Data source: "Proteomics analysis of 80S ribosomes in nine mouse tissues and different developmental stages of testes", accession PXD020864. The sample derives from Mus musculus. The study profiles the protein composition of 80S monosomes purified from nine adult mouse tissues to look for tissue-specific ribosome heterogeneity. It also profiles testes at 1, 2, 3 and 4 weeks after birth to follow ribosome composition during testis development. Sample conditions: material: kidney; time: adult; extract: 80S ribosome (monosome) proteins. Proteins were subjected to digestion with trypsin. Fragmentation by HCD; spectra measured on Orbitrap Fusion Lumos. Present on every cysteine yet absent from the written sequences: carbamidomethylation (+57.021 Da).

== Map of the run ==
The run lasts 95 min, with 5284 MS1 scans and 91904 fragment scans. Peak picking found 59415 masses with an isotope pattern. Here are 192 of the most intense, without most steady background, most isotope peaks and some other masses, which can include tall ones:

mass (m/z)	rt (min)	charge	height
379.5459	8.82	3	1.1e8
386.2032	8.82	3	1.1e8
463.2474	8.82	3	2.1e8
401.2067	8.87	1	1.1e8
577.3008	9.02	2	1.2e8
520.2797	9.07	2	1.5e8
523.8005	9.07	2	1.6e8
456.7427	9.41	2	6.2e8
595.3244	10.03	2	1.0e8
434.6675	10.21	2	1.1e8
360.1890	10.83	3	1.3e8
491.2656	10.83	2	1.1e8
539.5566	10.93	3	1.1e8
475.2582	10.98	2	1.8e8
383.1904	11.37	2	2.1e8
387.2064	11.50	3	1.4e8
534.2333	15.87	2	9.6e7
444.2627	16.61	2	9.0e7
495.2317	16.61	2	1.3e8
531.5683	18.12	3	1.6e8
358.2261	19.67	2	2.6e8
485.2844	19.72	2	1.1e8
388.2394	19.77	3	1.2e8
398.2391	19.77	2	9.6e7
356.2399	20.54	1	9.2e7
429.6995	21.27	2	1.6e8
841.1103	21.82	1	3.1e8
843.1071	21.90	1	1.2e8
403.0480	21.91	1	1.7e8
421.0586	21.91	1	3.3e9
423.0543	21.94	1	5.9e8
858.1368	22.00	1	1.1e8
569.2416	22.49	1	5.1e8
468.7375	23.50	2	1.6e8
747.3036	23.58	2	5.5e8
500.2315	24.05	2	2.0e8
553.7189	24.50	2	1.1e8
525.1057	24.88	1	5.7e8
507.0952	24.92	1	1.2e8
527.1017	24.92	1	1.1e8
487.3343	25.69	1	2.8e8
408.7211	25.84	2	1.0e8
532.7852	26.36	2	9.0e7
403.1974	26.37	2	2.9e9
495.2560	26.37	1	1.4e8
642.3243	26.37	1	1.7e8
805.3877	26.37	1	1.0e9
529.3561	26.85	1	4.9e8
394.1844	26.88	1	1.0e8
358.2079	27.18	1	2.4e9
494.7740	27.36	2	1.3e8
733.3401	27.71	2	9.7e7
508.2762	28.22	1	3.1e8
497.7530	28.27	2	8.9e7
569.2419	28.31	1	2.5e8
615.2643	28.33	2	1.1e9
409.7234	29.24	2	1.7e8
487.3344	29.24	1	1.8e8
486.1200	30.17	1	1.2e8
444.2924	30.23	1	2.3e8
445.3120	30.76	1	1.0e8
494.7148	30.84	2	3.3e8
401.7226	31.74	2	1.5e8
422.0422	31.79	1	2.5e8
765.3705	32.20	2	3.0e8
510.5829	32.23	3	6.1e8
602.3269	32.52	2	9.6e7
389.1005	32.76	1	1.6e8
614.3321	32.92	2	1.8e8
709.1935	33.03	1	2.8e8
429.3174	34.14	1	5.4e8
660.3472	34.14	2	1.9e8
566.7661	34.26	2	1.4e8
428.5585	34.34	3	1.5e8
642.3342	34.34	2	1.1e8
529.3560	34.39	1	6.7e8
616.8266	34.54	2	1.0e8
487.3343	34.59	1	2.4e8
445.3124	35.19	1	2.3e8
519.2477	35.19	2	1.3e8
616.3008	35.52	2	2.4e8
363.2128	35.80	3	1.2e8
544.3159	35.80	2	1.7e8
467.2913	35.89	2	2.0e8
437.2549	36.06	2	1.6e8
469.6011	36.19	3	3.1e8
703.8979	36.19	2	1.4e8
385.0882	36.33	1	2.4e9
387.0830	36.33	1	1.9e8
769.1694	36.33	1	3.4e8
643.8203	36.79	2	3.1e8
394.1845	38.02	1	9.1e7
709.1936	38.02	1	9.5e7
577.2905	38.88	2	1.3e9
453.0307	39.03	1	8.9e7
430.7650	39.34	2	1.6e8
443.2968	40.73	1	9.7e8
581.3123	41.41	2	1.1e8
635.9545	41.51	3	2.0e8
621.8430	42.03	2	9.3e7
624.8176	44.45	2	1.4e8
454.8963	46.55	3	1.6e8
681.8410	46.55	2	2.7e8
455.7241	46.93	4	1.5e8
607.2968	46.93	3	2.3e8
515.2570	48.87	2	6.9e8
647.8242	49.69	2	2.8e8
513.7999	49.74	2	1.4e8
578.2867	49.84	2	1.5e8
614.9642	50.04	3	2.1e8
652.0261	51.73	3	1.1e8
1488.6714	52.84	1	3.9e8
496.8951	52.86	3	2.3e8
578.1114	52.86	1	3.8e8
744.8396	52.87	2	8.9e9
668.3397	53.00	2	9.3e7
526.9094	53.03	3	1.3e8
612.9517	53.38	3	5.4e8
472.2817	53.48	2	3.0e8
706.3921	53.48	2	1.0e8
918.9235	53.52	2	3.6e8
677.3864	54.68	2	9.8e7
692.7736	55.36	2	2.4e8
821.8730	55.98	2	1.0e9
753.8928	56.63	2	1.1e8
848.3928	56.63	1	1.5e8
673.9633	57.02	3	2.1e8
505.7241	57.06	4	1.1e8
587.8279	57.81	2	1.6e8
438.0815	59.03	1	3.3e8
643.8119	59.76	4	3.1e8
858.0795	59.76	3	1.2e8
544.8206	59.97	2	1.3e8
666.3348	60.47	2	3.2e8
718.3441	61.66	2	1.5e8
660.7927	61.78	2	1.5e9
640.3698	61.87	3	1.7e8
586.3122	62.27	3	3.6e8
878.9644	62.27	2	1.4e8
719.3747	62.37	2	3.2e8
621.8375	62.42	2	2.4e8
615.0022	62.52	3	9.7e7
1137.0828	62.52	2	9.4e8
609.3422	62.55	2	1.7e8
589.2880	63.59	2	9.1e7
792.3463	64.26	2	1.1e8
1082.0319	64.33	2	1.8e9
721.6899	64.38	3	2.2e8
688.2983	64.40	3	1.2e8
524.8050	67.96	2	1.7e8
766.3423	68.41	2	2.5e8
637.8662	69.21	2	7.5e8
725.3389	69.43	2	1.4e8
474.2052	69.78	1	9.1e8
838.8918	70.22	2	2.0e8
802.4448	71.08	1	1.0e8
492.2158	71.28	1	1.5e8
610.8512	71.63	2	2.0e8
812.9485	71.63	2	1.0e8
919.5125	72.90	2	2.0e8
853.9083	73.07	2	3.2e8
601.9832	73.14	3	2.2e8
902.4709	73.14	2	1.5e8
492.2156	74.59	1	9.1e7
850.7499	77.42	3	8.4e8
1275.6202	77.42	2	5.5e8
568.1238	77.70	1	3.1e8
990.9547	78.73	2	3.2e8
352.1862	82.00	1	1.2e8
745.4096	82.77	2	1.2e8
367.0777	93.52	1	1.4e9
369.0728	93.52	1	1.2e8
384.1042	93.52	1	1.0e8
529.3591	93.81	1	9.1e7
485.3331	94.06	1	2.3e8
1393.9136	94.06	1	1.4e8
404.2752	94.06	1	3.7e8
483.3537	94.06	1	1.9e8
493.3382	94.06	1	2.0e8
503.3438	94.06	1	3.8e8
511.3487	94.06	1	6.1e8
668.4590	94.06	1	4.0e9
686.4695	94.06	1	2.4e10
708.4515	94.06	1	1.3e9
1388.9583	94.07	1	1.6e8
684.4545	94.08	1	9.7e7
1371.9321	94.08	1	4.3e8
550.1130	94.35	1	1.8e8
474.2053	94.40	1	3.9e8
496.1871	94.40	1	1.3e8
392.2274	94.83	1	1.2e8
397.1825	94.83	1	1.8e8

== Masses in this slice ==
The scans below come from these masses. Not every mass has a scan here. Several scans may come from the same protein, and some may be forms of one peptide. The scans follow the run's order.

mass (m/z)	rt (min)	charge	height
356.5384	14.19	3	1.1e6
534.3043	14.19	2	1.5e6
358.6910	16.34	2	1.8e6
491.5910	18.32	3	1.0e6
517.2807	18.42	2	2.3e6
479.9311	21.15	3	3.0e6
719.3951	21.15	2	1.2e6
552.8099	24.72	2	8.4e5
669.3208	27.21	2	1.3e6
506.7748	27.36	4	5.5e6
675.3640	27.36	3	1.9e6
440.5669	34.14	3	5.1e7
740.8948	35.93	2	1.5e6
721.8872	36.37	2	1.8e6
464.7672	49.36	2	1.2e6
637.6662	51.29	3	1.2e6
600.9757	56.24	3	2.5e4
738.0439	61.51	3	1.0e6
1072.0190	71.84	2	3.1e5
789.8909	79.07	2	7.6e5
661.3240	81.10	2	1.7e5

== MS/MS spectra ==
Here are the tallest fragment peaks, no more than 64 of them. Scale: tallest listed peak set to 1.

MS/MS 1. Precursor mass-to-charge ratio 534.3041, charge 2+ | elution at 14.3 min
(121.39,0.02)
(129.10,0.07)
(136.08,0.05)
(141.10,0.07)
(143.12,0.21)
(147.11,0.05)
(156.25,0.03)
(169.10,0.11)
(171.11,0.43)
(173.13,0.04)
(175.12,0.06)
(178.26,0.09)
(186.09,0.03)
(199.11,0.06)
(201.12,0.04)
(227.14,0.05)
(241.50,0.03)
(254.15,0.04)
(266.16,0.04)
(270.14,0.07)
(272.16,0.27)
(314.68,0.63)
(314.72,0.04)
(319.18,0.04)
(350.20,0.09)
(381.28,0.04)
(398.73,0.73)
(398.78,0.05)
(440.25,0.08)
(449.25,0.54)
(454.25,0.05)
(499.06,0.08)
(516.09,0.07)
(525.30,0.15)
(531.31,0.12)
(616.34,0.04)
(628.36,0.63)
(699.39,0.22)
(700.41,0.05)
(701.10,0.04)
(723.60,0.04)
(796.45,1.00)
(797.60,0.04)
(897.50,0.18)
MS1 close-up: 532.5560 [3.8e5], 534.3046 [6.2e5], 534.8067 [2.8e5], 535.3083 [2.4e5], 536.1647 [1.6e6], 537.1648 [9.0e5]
Best hit: AVTPAPPMKR - secure, 99%
Protein: NADH dehydrogenase [ubiquinone] 1 alpha subcomplex subunit 7 (Ndufa7, Q9Z1P6)
Peak assignments: y7 796.45 | y7++ 398.73 | y5++ 314.68 | y5 628.36 | y8++ 449.25 | b2 171.11 | b3 272.16 | y6 699.39 | a2 143.12 | y8 897.50 | precursor-H2O++ 525.30 | y4 531.31 | internal PA 169.10 | y6++ 350.20 | b5 440.25 | internal TPA 270.14 | internal PA-CO 141.10 | internal TP 199.11 | y1 175.12 | internal VT 201.12 | b7-H2O 616.34 | b3-H2O 254.15 | internal VT-CO 173.13

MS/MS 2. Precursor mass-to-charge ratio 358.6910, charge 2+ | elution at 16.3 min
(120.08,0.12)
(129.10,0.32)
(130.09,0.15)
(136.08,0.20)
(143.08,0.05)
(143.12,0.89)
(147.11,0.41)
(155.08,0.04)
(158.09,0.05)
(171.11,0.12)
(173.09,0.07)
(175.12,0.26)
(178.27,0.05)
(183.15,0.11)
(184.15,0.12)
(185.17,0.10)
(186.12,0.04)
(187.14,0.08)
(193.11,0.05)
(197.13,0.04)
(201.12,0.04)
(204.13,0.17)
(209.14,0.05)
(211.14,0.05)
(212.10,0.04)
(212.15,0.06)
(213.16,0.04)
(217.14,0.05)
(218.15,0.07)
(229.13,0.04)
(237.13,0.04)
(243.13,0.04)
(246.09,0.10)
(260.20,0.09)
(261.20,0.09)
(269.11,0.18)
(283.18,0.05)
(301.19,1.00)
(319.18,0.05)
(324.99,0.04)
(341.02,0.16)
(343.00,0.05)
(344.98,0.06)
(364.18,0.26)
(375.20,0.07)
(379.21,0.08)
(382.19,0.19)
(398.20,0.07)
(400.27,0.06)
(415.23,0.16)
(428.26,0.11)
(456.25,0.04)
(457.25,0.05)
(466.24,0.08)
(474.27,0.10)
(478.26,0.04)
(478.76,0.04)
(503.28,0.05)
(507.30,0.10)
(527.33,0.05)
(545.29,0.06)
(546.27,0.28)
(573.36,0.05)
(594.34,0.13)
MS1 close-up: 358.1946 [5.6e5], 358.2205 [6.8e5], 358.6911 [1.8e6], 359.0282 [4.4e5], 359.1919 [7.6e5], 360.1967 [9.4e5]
Best hit: GLMNPGK - probable, 95%
Protein: Probable D-lactate dehydrogenase, mitochondrial (Ldhd, Q7TNG8)
Peak assignments: y3 301.19 | a2 143.12 | y1 147.11 | y1-H2O 129.10 | y5 546.27 | y2 204.13 | y4 415.23 | y1-NH3 130.09 | b2 171.11 | internal MN 246.09 | y4-NH3 398.20 | y3-H2O 283.18 | internal NP 212.10 | y2-H2O 186.12 | internal PG 155.08

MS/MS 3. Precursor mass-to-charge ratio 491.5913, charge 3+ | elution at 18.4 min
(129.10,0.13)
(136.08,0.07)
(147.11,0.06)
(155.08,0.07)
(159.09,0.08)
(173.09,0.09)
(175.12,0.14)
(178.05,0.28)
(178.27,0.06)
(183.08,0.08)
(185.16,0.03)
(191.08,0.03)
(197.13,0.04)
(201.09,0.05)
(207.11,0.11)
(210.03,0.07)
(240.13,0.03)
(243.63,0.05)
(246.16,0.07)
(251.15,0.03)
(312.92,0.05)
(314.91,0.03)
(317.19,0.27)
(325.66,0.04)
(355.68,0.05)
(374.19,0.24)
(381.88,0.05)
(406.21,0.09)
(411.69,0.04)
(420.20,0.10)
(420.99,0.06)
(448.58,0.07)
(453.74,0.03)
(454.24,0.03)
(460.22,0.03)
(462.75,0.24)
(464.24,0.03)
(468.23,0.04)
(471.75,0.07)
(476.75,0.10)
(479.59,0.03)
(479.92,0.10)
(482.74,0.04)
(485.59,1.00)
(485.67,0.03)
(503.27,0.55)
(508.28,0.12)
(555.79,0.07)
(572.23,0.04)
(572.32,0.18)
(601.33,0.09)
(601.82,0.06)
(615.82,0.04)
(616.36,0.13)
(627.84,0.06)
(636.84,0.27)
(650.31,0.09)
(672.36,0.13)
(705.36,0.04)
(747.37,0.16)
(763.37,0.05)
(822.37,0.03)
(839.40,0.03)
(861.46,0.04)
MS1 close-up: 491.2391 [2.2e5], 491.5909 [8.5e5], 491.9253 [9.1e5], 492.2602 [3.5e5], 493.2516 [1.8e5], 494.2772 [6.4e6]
Best hit: EAEKRNELWAAR - secure, 99%
Protein: Probable D-lactate dehydrogenase, mitochondrial (Ldhd, Q7TNG8)
Peak assignments: precursor-H2O+++ 485.59 | y4 503.27 | y3 317.19 | y10++ 636.84 | y9++ 572.32 | y1 175.12 | y5 616.36 | y11++ 672.36 | y8++ 508.28 | b7-H2O++ 420.20 | b8-H2O++ 476.75 | a2 173.09 | immonium W 159.09 | b2-H2O 183.08 | y11+++ 448.58 | y2 246.16 | y10-H2O++ 627.84 | y9+++ 381.88 | b6-H2O++ 355.68 | b2 201.09 | y4-NH3++ 243.63 | b7-H2O 839.40

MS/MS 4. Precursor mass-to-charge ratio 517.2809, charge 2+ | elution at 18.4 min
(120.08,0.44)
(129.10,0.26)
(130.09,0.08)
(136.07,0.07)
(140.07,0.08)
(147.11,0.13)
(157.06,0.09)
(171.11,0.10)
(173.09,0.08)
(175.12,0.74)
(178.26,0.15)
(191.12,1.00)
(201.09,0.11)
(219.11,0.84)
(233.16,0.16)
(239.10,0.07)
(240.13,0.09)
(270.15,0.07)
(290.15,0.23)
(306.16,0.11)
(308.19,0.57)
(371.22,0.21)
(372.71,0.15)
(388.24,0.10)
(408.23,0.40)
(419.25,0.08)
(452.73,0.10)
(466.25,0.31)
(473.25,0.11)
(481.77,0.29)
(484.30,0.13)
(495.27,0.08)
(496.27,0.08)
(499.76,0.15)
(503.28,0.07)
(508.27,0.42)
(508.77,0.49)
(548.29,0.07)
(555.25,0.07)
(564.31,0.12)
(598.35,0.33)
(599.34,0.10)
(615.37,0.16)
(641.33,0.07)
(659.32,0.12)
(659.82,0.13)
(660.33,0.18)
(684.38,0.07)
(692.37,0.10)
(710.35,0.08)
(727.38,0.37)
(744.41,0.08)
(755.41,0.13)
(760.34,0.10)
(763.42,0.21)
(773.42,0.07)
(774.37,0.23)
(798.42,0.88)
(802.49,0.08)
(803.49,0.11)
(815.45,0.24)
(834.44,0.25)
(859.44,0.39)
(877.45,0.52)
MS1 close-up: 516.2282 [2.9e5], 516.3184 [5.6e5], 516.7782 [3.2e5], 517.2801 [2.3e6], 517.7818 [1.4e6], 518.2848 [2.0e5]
Best hit: AFAENLGRR - secure, 99%
Protein: Probable D-lactate dehydrogenase, mitochondrial (Ldhd, Q7TNG8)
Peak assignments: a2 191.12 | y7-NH3 798.42 | b2 219.11 | y1 175.12 | y5++ 308.19 | precursor-NH3++ 508.77 | immonium F 120.08 | precursor-H2O++ 508.27 | y7++ 408.23 | b8 859.44 | y6-NH3 727.38 | y5-NH3 598.35 | y8++ 481.77 | y7 815.45 | b3 290.15 | y3-NH3 371.22 | y5 615.37 | y6++ 372.71 | y4-NH3 484.30 | internal AE 201.09 | y8-NH3++ 473.25 | internal LG 171.11 | y3 388.24 | y6 744.41 | internal AE-CO 173.09

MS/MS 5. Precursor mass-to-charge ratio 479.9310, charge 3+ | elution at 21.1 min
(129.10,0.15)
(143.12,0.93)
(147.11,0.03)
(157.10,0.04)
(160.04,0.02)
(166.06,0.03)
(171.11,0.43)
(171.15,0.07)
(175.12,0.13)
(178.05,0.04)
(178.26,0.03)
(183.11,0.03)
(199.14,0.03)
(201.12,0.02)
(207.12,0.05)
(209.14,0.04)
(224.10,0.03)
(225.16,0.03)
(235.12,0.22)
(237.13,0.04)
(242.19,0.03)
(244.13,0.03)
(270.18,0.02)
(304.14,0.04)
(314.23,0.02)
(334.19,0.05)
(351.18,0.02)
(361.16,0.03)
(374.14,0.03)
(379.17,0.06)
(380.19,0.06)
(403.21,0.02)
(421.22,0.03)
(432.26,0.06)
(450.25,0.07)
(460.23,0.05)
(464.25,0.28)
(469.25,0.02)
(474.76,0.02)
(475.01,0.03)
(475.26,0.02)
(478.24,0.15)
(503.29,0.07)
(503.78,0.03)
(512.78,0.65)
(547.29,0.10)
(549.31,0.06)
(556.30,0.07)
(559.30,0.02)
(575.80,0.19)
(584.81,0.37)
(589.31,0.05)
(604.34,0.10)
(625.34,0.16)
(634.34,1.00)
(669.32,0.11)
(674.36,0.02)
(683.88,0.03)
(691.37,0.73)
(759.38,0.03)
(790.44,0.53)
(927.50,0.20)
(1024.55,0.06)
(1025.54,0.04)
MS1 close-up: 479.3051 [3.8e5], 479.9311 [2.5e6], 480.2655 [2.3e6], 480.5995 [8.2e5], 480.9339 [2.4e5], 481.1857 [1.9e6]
Best hit: AVVGSPHVSTASAVR - secure, 99%
Protein: Probable D-lactate dehydrogenase, mitochondrial (Ldhd, Q7TNG8)
Peak assignments: y13++ 634.34 | a2 143.12 | y7 691.37 | y10++ 512.78 | y8 790.44 | b2 171.11 | y12++ 584.81 | y9++ 464.25 | internal PH 235.12 | y9 927.50 | y12-H2O++ 575.80 | y13-H2O++ 625.34 | internal VG-CO 129.10 | y1 175.12 | y6 604.34 | b12++ 547.29 | y11++ 556.30 | internal VV-CO 171.15 | y5 503.29 | internal GSPH 379.17 | y10 1024.55 | y4 432.26 | internal PHV 334.19 | internal PH-CO 207.12 | internal VG 157.10 | internal HV 237.13 | internal HV-CO 209.14 | y14++ 683.88 | a3 242.19 | internal SPHV 421.22 | internal VGS 244.13 | internal VV 199.14 | b3 270.18

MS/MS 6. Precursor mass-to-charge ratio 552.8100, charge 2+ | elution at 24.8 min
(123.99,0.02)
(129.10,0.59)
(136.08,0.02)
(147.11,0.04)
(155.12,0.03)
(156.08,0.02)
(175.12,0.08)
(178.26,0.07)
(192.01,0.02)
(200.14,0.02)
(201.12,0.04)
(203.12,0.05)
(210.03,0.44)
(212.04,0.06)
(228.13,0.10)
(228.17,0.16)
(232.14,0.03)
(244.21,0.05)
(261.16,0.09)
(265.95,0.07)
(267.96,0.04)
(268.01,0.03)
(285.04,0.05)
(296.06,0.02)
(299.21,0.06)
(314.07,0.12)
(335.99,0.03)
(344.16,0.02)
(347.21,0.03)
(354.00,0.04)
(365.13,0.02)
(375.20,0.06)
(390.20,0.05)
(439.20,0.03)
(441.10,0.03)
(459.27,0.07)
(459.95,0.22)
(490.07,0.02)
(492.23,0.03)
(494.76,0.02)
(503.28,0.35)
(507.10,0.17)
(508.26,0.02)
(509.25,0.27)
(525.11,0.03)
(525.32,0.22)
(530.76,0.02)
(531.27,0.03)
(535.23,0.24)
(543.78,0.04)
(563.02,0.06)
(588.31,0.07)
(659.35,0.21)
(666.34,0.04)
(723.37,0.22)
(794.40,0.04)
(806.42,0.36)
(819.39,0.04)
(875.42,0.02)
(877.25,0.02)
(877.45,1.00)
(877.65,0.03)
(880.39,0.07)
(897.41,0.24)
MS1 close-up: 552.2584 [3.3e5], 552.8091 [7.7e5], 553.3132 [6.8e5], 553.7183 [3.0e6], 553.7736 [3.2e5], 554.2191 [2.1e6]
Best hit: VKAFAENLGR - secure, 99%
Protein: Probable D-lactate dehydrogenase, mitochondrial (Ldhd, Q7TNG8)
Peak assignments: y8 877.45 | y7 806.42 | y9++ 503.28 | y6 659.35 | b2 228.17 | y1 175.12 | y4 459.27 | y5 588.31 | b3 299.21 | internal KAF 347.21 | y2 232.14 | y9-NH3++ 494.76

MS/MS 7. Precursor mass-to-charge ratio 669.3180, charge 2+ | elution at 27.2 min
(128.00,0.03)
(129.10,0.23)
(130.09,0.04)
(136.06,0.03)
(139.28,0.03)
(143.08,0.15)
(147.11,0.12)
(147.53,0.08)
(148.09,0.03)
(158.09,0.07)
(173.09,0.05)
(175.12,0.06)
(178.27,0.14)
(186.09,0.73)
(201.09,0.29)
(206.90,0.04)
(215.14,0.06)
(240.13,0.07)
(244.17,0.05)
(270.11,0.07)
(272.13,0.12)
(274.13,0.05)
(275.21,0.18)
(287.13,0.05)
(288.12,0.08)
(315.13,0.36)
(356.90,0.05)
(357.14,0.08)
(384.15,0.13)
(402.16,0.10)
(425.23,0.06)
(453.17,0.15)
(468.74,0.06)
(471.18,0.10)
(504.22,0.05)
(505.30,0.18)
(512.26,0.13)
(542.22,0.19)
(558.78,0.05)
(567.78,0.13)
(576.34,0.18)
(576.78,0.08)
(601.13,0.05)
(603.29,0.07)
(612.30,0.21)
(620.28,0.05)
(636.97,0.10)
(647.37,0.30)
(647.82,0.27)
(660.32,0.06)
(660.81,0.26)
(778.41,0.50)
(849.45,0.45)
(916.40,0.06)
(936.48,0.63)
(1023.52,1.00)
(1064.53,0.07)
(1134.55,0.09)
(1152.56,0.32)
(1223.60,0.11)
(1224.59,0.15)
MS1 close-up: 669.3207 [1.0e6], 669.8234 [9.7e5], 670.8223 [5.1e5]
Best hit: [+43.0058]-AAESSAMAATEKK - probable, 90%
Protein: NADH dehydrogenase [ubiquinone] 1 alpha subcomplex subunit 7 (Ndufa7, Q9Z1P6)
Peak assignments: y10 1023.52 | b2 186.09 | y9 936.48 | y7 778.41 | y8 849.45 | b3 315.13 | y11 1152.56 | y6 647.37 | internal AE 201.09 | precursor-NH3++ 660.81 | y1-H2O 129.10 | y12++ 612.30 | b6-H2O 542.22 | y5 576.34 | y2 275.21 | y4 505.30 | internal AA 143.08 | b4-H2O 384.15 | y11-H2O++ 567.78 | y10++ 512.26 | y1 147.11 | y12 1223.60 | b5-H2O 471.18 | b4 402.16 | y11-H2O 1134.55 | internal AES 288.12 | y11++ 576.78 | a2 158.09 | internal AES-H2O 270.11 | y12-H2O++ 603.29 | precursor-H2O++ 660.32 | y8++ 425.23 | y9++ 468.74 | b10-H2O 916.40 | internal AT 173.09 | a3 287.13 | y1-NH3 130.09

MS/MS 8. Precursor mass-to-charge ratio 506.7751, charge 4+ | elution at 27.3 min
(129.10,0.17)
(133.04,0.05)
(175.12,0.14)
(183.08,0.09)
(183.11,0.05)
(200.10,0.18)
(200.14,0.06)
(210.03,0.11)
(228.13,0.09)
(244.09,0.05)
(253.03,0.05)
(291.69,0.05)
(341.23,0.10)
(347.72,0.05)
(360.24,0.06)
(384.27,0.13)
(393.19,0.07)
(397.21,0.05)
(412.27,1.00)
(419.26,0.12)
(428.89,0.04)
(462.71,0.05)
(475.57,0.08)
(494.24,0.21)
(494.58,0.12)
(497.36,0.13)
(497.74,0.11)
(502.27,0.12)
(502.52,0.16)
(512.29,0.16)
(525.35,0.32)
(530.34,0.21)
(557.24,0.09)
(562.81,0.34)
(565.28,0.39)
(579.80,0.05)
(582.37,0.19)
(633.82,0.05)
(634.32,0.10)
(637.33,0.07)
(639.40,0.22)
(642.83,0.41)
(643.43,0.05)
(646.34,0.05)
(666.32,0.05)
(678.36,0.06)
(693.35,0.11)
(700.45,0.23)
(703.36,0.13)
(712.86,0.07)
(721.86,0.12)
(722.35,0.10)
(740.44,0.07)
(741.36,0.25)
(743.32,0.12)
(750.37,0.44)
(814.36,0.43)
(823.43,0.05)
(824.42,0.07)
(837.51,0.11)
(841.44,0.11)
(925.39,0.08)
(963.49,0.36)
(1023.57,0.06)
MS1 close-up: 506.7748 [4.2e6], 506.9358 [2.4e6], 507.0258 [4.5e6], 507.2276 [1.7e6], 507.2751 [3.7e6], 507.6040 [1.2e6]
Best hit: RALALGGTCTGEHGIGLGKR - secure, 99%
Protein: Probable D-lactate dehydrogenase, mitochondrial (Ldhd, Q7TNG8)
Peak assignments: b4 412.27 | y15++ 750.37 | y12++ 642.83 | y11++ 562.81 | b5 525.35 | y15-H2O++ 741.36 | y7 700.45 | b7 639.40 | y5 530.34 | b6 582.37 | precursor-NH3++++ 502.52 | y10++ 512.29 | y1 175.12 | a4 384.27 | a5 497.36 | precursor-H2O++++ 502.27 | y8++ 419.26 | y14++ 721.86 | y8 837.51 | y13++ 693.35 | y12-NH3++ 634.32 | b3 341.23 | b17-NH3++ 824.42 | y14-H2O++ 712.86 | b8 740.44 | y3 360.24 | y10 1023.57 | y12-H2O++ 633.82 | b6++ 291.69 | y6 643.43 | immonium C(cam) 133.04 | y12+++ 428.89
Another precursor seems to contribute: LNEAKPSTIATSMR, 3+, precursor 506.94. Ions: b2 228.13 | y3 393.19 | y4 494.24 | y5 565.28 | y6 678.36 | b8 841.44 | y9 963.49

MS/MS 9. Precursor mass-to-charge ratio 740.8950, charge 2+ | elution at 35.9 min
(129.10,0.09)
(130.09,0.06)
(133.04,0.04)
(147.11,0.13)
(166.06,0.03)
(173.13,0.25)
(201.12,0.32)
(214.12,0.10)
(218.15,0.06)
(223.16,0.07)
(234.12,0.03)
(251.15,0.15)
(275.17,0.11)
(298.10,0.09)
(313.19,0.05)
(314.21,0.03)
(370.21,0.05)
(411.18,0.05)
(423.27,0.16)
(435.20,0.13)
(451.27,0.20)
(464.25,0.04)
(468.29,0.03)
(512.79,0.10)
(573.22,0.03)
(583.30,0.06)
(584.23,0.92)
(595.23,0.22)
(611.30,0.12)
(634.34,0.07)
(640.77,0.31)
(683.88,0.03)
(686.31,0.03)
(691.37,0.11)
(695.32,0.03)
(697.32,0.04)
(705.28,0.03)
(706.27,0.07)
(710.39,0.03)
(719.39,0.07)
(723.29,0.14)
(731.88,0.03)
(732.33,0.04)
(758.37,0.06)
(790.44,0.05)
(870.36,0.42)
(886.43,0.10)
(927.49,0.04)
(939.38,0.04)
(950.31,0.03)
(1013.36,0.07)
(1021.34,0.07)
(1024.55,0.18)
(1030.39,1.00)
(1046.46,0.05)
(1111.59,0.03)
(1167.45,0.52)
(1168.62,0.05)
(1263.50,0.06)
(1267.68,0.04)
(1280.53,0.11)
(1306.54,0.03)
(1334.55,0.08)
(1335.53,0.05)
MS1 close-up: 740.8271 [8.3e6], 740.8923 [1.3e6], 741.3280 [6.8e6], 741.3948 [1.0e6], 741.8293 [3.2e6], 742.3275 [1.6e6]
Best hit: [+43.0058]-AVVGSPHVSTASAVR - outside chance, 35%
Protein: Probable D-lactate dehydrogenase, mitochondrial (Ldhd, Q7TNG8), if the peptide is right
Peak assignments: y10 1024.55 | y7 691.37 | b2 214.12 | y10++ 512.79 | y13++ 634.34 | y8 790.44 | b4 370.21 | y12 1168.62 | b3 313.19 | y13 1267.68 | y9++ 464.25 | y9 927.49 | y11 1111.59 | y14++ 683.88 | precursor-H2O++ 731.88

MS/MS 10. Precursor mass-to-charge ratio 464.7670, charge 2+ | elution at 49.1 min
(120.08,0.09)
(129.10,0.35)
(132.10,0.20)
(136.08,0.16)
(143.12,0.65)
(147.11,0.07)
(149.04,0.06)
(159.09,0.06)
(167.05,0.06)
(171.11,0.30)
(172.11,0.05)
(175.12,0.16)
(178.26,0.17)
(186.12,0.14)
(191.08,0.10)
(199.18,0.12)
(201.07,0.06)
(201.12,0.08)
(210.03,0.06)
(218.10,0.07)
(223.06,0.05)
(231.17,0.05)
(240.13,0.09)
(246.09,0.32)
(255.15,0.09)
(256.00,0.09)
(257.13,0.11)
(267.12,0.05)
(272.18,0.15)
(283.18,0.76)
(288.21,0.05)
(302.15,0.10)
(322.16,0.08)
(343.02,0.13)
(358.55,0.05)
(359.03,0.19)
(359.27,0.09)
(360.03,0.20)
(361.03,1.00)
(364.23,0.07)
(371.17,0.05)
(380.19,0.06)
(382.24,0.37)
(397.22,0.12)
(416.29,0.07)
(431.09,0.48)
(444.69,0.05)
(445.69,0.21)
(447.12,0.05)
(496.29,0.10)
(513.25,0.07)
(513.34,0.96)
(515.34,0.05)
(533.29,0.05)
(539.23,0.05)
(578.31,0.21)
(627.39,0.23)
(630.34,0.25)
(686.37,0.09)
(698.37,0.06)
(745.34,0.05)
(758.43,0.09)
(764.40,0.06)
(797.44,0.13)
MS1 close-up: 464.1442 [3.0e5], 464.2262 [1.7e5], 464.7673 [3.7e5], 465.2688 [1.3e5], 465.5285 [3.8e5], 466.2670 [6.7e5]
Against scan 2, this peptide measures about 212.15 Da heavier. Recurring here: scan 2's b2. Shifted by that mass: scan 2's y1 to 359.27 (y3 here), y2 to 416.29 (y4 here), y3 to 513.34 (y5 here), y4 to 627.39 (y6 here), y5 to 758.43 (y7 here).
Best hit: GLMNPGKVL - secure, 99%
Protein: Probable D-lactate dehydrogenase, mitochondrial (Ldhd, Q7TNG8)
Peak assignments: y5 513.34 | internal PGK 283.18 | a2 143.12 | internal PGKV 382.24 | b2 171.11 | y6 627.39 | y1 132.10 | b8 797.44 | internal NPGK 397.22 | b3 302.15 | y7 758.43 | y3 359.27 | b5 513.25 | y4 416.29 | b7 698.37 | y2 231.17

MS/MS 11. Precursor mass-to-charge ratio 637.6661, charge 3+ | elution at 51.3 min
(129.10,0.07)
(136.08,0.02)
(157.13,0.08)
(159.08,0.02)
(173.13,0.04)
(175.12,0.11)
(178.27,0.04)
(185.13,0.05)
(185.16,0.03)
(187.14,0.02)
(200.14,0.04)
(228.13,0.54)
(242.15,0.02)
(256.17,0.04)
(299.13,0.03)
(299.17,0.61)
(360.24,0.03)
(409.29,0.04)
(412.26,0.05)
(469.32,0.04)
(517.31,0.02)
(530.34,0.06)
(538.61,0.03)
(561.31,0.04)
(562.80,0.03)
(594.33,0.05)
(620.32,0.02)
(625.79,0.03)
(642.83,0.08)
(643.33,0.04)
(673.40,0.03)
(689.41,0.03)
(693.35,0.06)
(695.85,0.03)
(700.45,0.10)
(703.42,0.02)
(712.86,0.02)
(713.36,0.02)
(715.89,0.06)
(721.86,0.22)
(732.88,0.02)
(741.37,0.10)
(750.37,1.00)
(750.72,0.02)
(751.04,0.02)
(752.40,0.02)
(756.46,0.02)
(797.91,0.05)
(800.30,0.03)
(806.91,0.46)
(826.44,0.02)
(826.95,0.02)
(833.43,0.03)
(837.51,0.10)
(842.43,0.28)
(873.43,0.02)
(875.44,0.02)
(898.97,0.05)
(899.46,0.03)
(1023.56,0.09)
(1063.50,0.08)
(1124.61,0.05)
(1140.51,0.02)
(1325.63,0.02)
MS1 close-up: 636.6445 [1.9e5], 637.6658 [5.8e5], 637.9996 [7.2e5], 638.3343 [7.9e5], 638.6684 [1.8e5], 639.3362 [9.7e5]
Relative to scan 8, the neutral mass is about 113.09 Da lighter. Shared peaks include scan 8's y5, y7, y8, y10, y12++, y13++, y14++ and y15++. Shifted by that mass: scan 8's b3 to 228.13 (b2 here), b4 to 299.17 (b3 here), b5 to 412.26 (b4 here).
Best hit: [+43.0058]-ALALGGTCTGEHGIGLGKR - probable, 85%
Protein: Probable D-lactate dehydrogenase, mitochondrial (Ldhd, Q7TNG8)
Peak assignments: y15++ 750.37 | b3 299.17 | b2 228.13 | y16++ 806.91 | y17++ 842.43 | y14++ 721.86 | y1 175.12 | y8 837.51 | y7 700.45 | y15-H2O++ 741.37 | y10 1023.56 | internal LA-CO 157.13 | y12++ 642.83 | y5 530.34 | y13++ 693.35 | y16-H2O++ 797.91 | y11 1124.61 | internal LA 185.13 | b4 412.26 | y18++ 898.97 | a2 200.14 | y17-H2O++ 833.43 | y3 360.24 | b13-H2O++ 625.79 | y14-H2O++ 13C 713.36 | y14-H2O++ 712.86 | internal GT 159.08 | internal ALG 242.15

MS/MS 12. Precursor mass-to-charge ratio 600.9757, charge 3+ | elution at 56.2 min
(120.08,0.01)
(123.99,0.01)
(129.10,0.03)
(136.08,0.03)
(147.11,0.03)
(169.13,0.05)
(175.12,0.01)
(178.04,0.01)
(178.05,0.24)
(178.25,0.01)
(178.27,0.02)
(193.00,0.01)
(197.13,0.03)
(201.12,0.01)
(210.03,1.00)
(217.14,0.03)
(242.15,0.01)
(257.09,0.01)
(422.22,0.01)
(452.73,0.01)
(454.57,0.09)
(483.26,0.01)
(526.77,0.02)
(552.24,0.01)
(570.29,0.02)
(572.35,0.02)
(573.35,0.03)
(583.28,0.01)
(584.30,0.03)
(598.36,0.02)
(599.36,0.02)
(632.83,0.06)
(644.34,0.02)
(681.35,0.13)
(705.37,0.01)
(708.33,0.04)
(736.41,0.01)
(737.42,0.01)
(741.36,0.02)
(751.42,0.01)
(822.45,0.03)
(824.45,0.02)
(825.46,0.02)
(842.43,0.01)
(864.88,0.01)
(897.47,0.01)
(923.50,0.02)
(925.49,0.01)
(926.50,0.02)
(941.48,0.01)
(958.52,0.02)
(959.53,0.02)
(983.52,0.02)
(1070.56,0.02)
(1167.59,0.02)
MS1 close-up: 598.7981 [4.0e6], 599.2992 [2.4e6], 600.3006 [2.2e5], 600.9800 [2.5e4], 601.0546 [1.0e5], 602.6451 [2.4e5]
Best hit: QLLQEEVGPVGVETM[+15.9949]R - probable, 90%
Protein: Probable D-lactate dehydrogenase, mitochondrial (Ldhd, Q7TNG8)
Peak assignments: y6 708.33 | y6-CH4SO 644.34 | b2 242.15 | y1 175.12 | y8++ 452.73 | y4 552.24 | b8 897.47

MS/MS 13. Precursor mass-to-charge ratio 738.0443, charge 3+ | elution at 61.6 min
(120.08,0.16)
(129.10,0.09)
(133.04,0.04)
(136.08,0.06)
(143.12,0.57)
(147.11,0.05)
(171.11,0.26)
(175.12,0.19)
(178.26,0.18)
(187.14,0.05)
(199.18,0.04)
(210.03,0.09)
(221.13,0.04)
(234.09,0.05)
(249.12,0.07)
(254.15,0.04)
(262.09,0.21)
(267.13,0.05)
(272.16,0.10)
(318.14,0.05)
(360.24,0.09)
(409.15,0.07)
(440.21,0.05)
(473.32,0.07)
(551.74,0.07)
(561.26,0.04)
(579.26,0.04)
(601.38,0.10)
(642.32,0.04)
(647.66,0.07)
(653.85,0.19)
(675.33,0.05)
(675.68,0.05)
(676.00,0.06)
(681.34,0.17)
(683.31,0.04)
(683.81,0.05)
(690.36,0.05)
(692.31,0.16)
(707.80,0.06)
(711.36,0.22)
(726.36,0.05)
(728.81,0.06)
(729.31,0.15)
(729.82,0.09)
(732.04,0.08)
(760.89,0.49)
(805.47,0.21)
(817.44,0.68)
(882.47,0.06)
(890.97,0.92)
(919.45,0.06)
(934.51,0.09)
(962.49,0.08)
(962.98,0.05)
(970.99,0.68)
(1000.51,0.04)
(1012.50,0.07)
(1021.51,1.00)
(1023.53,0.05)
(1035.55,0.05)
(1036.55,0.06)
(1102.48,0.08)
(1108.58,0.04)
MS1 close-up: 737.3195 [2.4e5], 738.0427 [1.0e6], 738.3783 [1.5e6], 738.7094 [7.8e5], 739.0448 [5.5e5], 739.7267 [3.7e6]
Best hit: GITCFLVDRDTEGFQIGKR - secure, 99%
Protein: Short/branched chain specific acyl-CoA dehydrogenase, mitochondrial (Acadsb, Q9DBL1)
Peak assignments: y17++ 1021.51 | y15++ 890.97 | y16++ 970.99 | y14++ 817.44 | a2 143.12 | y13++ 760.89 | b2 171.11 | y12++ 711.36 | internal TC 262.09 | y7 805.47 | y11++ 653.85 | y1 175.12 | y17+++ 681.34 | immonium F 120.08 | y5 601.38 | b3 272.16 | y3 360.24 | y8 934.51 | precursor-H2O+++ 732.04 | y17-H2O++ 1012.50 | y4 473.32 | internal TCF 409.15 | y16+++ 647.66 | y15-NH3++ 882.47 | y9 13C 1036.55 | internal TC-CO 234.09 | y9 1035.55 | b5 579.26 | immonium C(cam) 133.04 | b3-H2O 254.15

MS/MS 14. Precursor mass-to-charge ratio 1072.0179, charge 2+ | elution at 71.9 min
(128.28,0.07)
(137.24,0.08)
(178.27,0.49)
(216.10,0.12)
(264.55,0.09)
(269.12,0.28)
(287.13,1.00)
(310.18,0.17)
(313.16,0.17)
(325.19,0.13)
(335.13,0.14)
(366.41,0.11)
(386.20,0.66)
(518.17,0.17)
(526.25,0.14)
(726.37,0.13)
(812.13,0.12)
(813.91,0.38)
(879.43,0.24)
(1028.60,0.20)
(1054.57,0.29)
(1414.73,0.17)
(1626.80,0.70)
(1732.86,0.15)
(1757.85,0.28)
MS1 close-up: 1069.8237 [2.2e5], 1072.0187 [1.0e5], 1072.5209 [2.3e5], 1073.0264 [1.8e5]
Best hit: [+43.0058]-ATAVMPDGQFKDISLSEYK - outside chance, 35%
Protein: Peroxiredoxin-1 (Prdx1, P35700), if the peptide is right
Peak assignments: b3 287.13 | y14 1626.80 | b4 386.20 | y14++ 813.91 | b3-H2O 269.12 | y15 1757.85 | y15++ 879.43 | y2 310.18 | y12 1414.73 | y4 526.25 | y6 726.37 | b2 216.10

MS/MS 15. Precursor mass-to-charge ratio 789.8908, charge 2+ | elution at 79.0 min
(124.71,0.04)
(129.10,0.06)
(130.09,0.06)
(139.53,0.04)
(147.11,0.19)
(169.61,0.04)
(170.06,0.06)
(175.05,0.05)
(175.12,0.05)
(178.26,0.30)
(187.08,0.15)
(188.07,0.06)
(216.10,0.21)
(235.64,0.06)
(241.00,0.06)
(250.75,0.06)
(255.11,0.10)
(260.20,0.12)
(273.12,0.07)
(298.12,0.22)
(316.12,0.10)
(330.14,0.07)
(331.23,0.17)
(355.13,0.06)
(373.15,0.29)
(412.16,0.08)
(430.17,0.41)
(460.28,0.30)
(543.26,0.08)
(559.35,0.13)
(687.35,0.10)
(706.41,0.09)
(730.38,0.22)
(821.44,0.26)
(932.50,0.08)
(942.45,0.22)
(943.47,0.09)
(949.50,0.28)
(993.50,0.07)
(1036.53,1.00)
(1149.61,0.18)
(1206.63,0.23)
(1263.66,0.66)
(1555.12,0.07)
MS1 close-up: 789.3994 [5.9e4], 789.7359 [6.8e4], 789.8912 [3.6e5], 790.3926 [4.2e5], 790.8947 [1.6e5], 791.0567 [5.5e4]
Best hit: [+43.0058]-GSQGGLSQDFVEALK - probable, 85%
Protein: Probable D-lactate dehydrogenase, mitochondrial (Ldhd, Q7TNG8)
Peak assignments: y9 1036.53 | y12 1263.66 | b5 430.17 | y4 460.28 | b4 373.15 | y8 949.50 | y7 821.44 | y11 1206.63 | b3-H2O 298.12 | internal SQ 216.10 | y1 147.11 | y10 1149.61 | y3 331.23 | y5 559.35 | y2 260.20 | b3 316.12 | internal SQG-H2O 255.11 | y13-H2O++ 687.35 | y6 706.41 | b5-H2O 412.16 | b6 543.26 | internal SQGG 330.14 | internal SQG 273.12 | y1-H2O 129.10 | b2-H2O 170.06 | b4-H2O 355.13 | b2 188.07 | y1-NH3 130.09

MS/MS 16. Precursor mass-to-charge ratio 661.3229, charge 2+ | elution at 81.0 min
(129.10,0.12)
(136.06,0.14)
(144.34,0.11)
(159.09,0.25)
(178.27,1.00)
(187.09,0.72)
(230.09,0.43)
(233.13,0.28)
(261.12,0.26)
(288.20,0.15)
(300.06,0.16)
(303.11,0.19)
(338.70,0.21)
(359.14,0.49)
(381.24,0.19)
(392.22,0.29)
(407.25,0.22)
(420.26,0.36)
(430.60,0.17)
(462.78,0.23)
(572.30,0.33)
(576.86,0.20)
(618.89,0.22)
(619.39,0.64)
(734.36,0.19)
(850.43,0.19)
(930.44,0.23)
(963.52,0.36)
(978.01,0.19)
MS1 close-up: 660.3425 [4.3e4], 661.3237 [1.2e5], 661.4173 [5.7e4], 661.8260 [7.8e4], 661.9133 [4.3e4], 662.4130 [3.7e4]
Best hit: [+43.0058]-WELSKDQPYL - uncertain, 40%
Protein: NADH dehydrogenase [ubiquinone] 1 alpha subcomplex subunit 7 (Ndufa7, Q9Z1P6), if the peptide is right
Peak assignments: b2 359.14 | b1 230.09 | y8 963.52 | y3 392.22 | immonium W 159.09 | b7 930.44 | y7 850.43

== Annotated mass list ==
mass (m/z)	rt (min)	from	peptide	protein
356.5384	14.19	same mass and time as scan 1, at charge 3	AVTPAPPMKR	Ndufa7
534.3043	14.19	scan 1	AVTPAPPMKR	Ndufa7
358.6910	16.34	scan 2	GLMNPGK	Ldhd
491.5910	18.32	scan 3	EAEKRNELWAAR	Ldhd
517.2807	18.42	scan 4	AFAENLGRR	Ldhd
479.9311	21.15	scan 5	AVVGSPHVSTASAVR	Ldhd
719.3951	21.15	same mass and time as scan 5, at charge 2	AVVGSPHVSTASAVR	Ldhd
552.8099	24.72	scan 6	VKAFAENLGR	Ldhd
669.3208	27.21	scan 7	[+43.0058]-AAESSAMAATEKK	Ndufa7
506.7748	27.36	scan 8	RALALGGTCTGEHGIGLGKR	Ldhd
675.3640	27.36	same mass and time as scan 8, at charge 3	RALALGGTCTGEHGIGLGKR	Ldhd
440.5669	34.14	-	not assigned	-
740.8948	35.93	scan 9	[+43.0058]-AVVGSPHVSTASAVR (only a guess)	Ldhd, if the peptide is right
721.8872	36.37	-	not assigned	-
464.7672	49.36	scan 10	GLMNPGKVL	Ldhd
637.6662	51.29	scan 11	[+43.0058]-ALALGGTCTGEHGIGLGKR	Ldhd
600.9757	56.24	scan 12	QLLQEEVGPVGVETM[+15.9949]R	Ldhd
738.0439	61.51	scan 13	GITCFLVDRDTEGFQIGKR	Acadsb
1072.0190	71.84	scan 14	[+43.0058]-ATAVMPDGQFKDISLSEYK (only a guess)	Prdx1, if the peptide is right
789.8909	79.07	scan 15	[+43.0058]-GSQGGLSQDFVEALK	Ldhd
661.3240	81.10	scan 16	[+43.0058]-WELSKDQPYL (only a guess)	Ndufa7, if the peptide is right

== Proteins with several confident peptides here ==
- Scans 1 and 7: 2 peptides of NADH dehydrogenase [ubiquinone] 1 alpha subcomplex subunit 7 (Ndufa7, Q9Z1P6). These scans cover residues 81-103 of its 113 residues. Scan 16 may belong here too.
- Scans 2, 3, 4, 5, 6, 8, 10, 11, 12 and 15: 10 peptides of Probable D-lactate dehydrogenase, mitochondrial (Ldhd, Q7TNG8). These scans cover residues 22-51, 336-347, 421-466 and 476-484 of its 484 residues. Scan 9 may belong here too.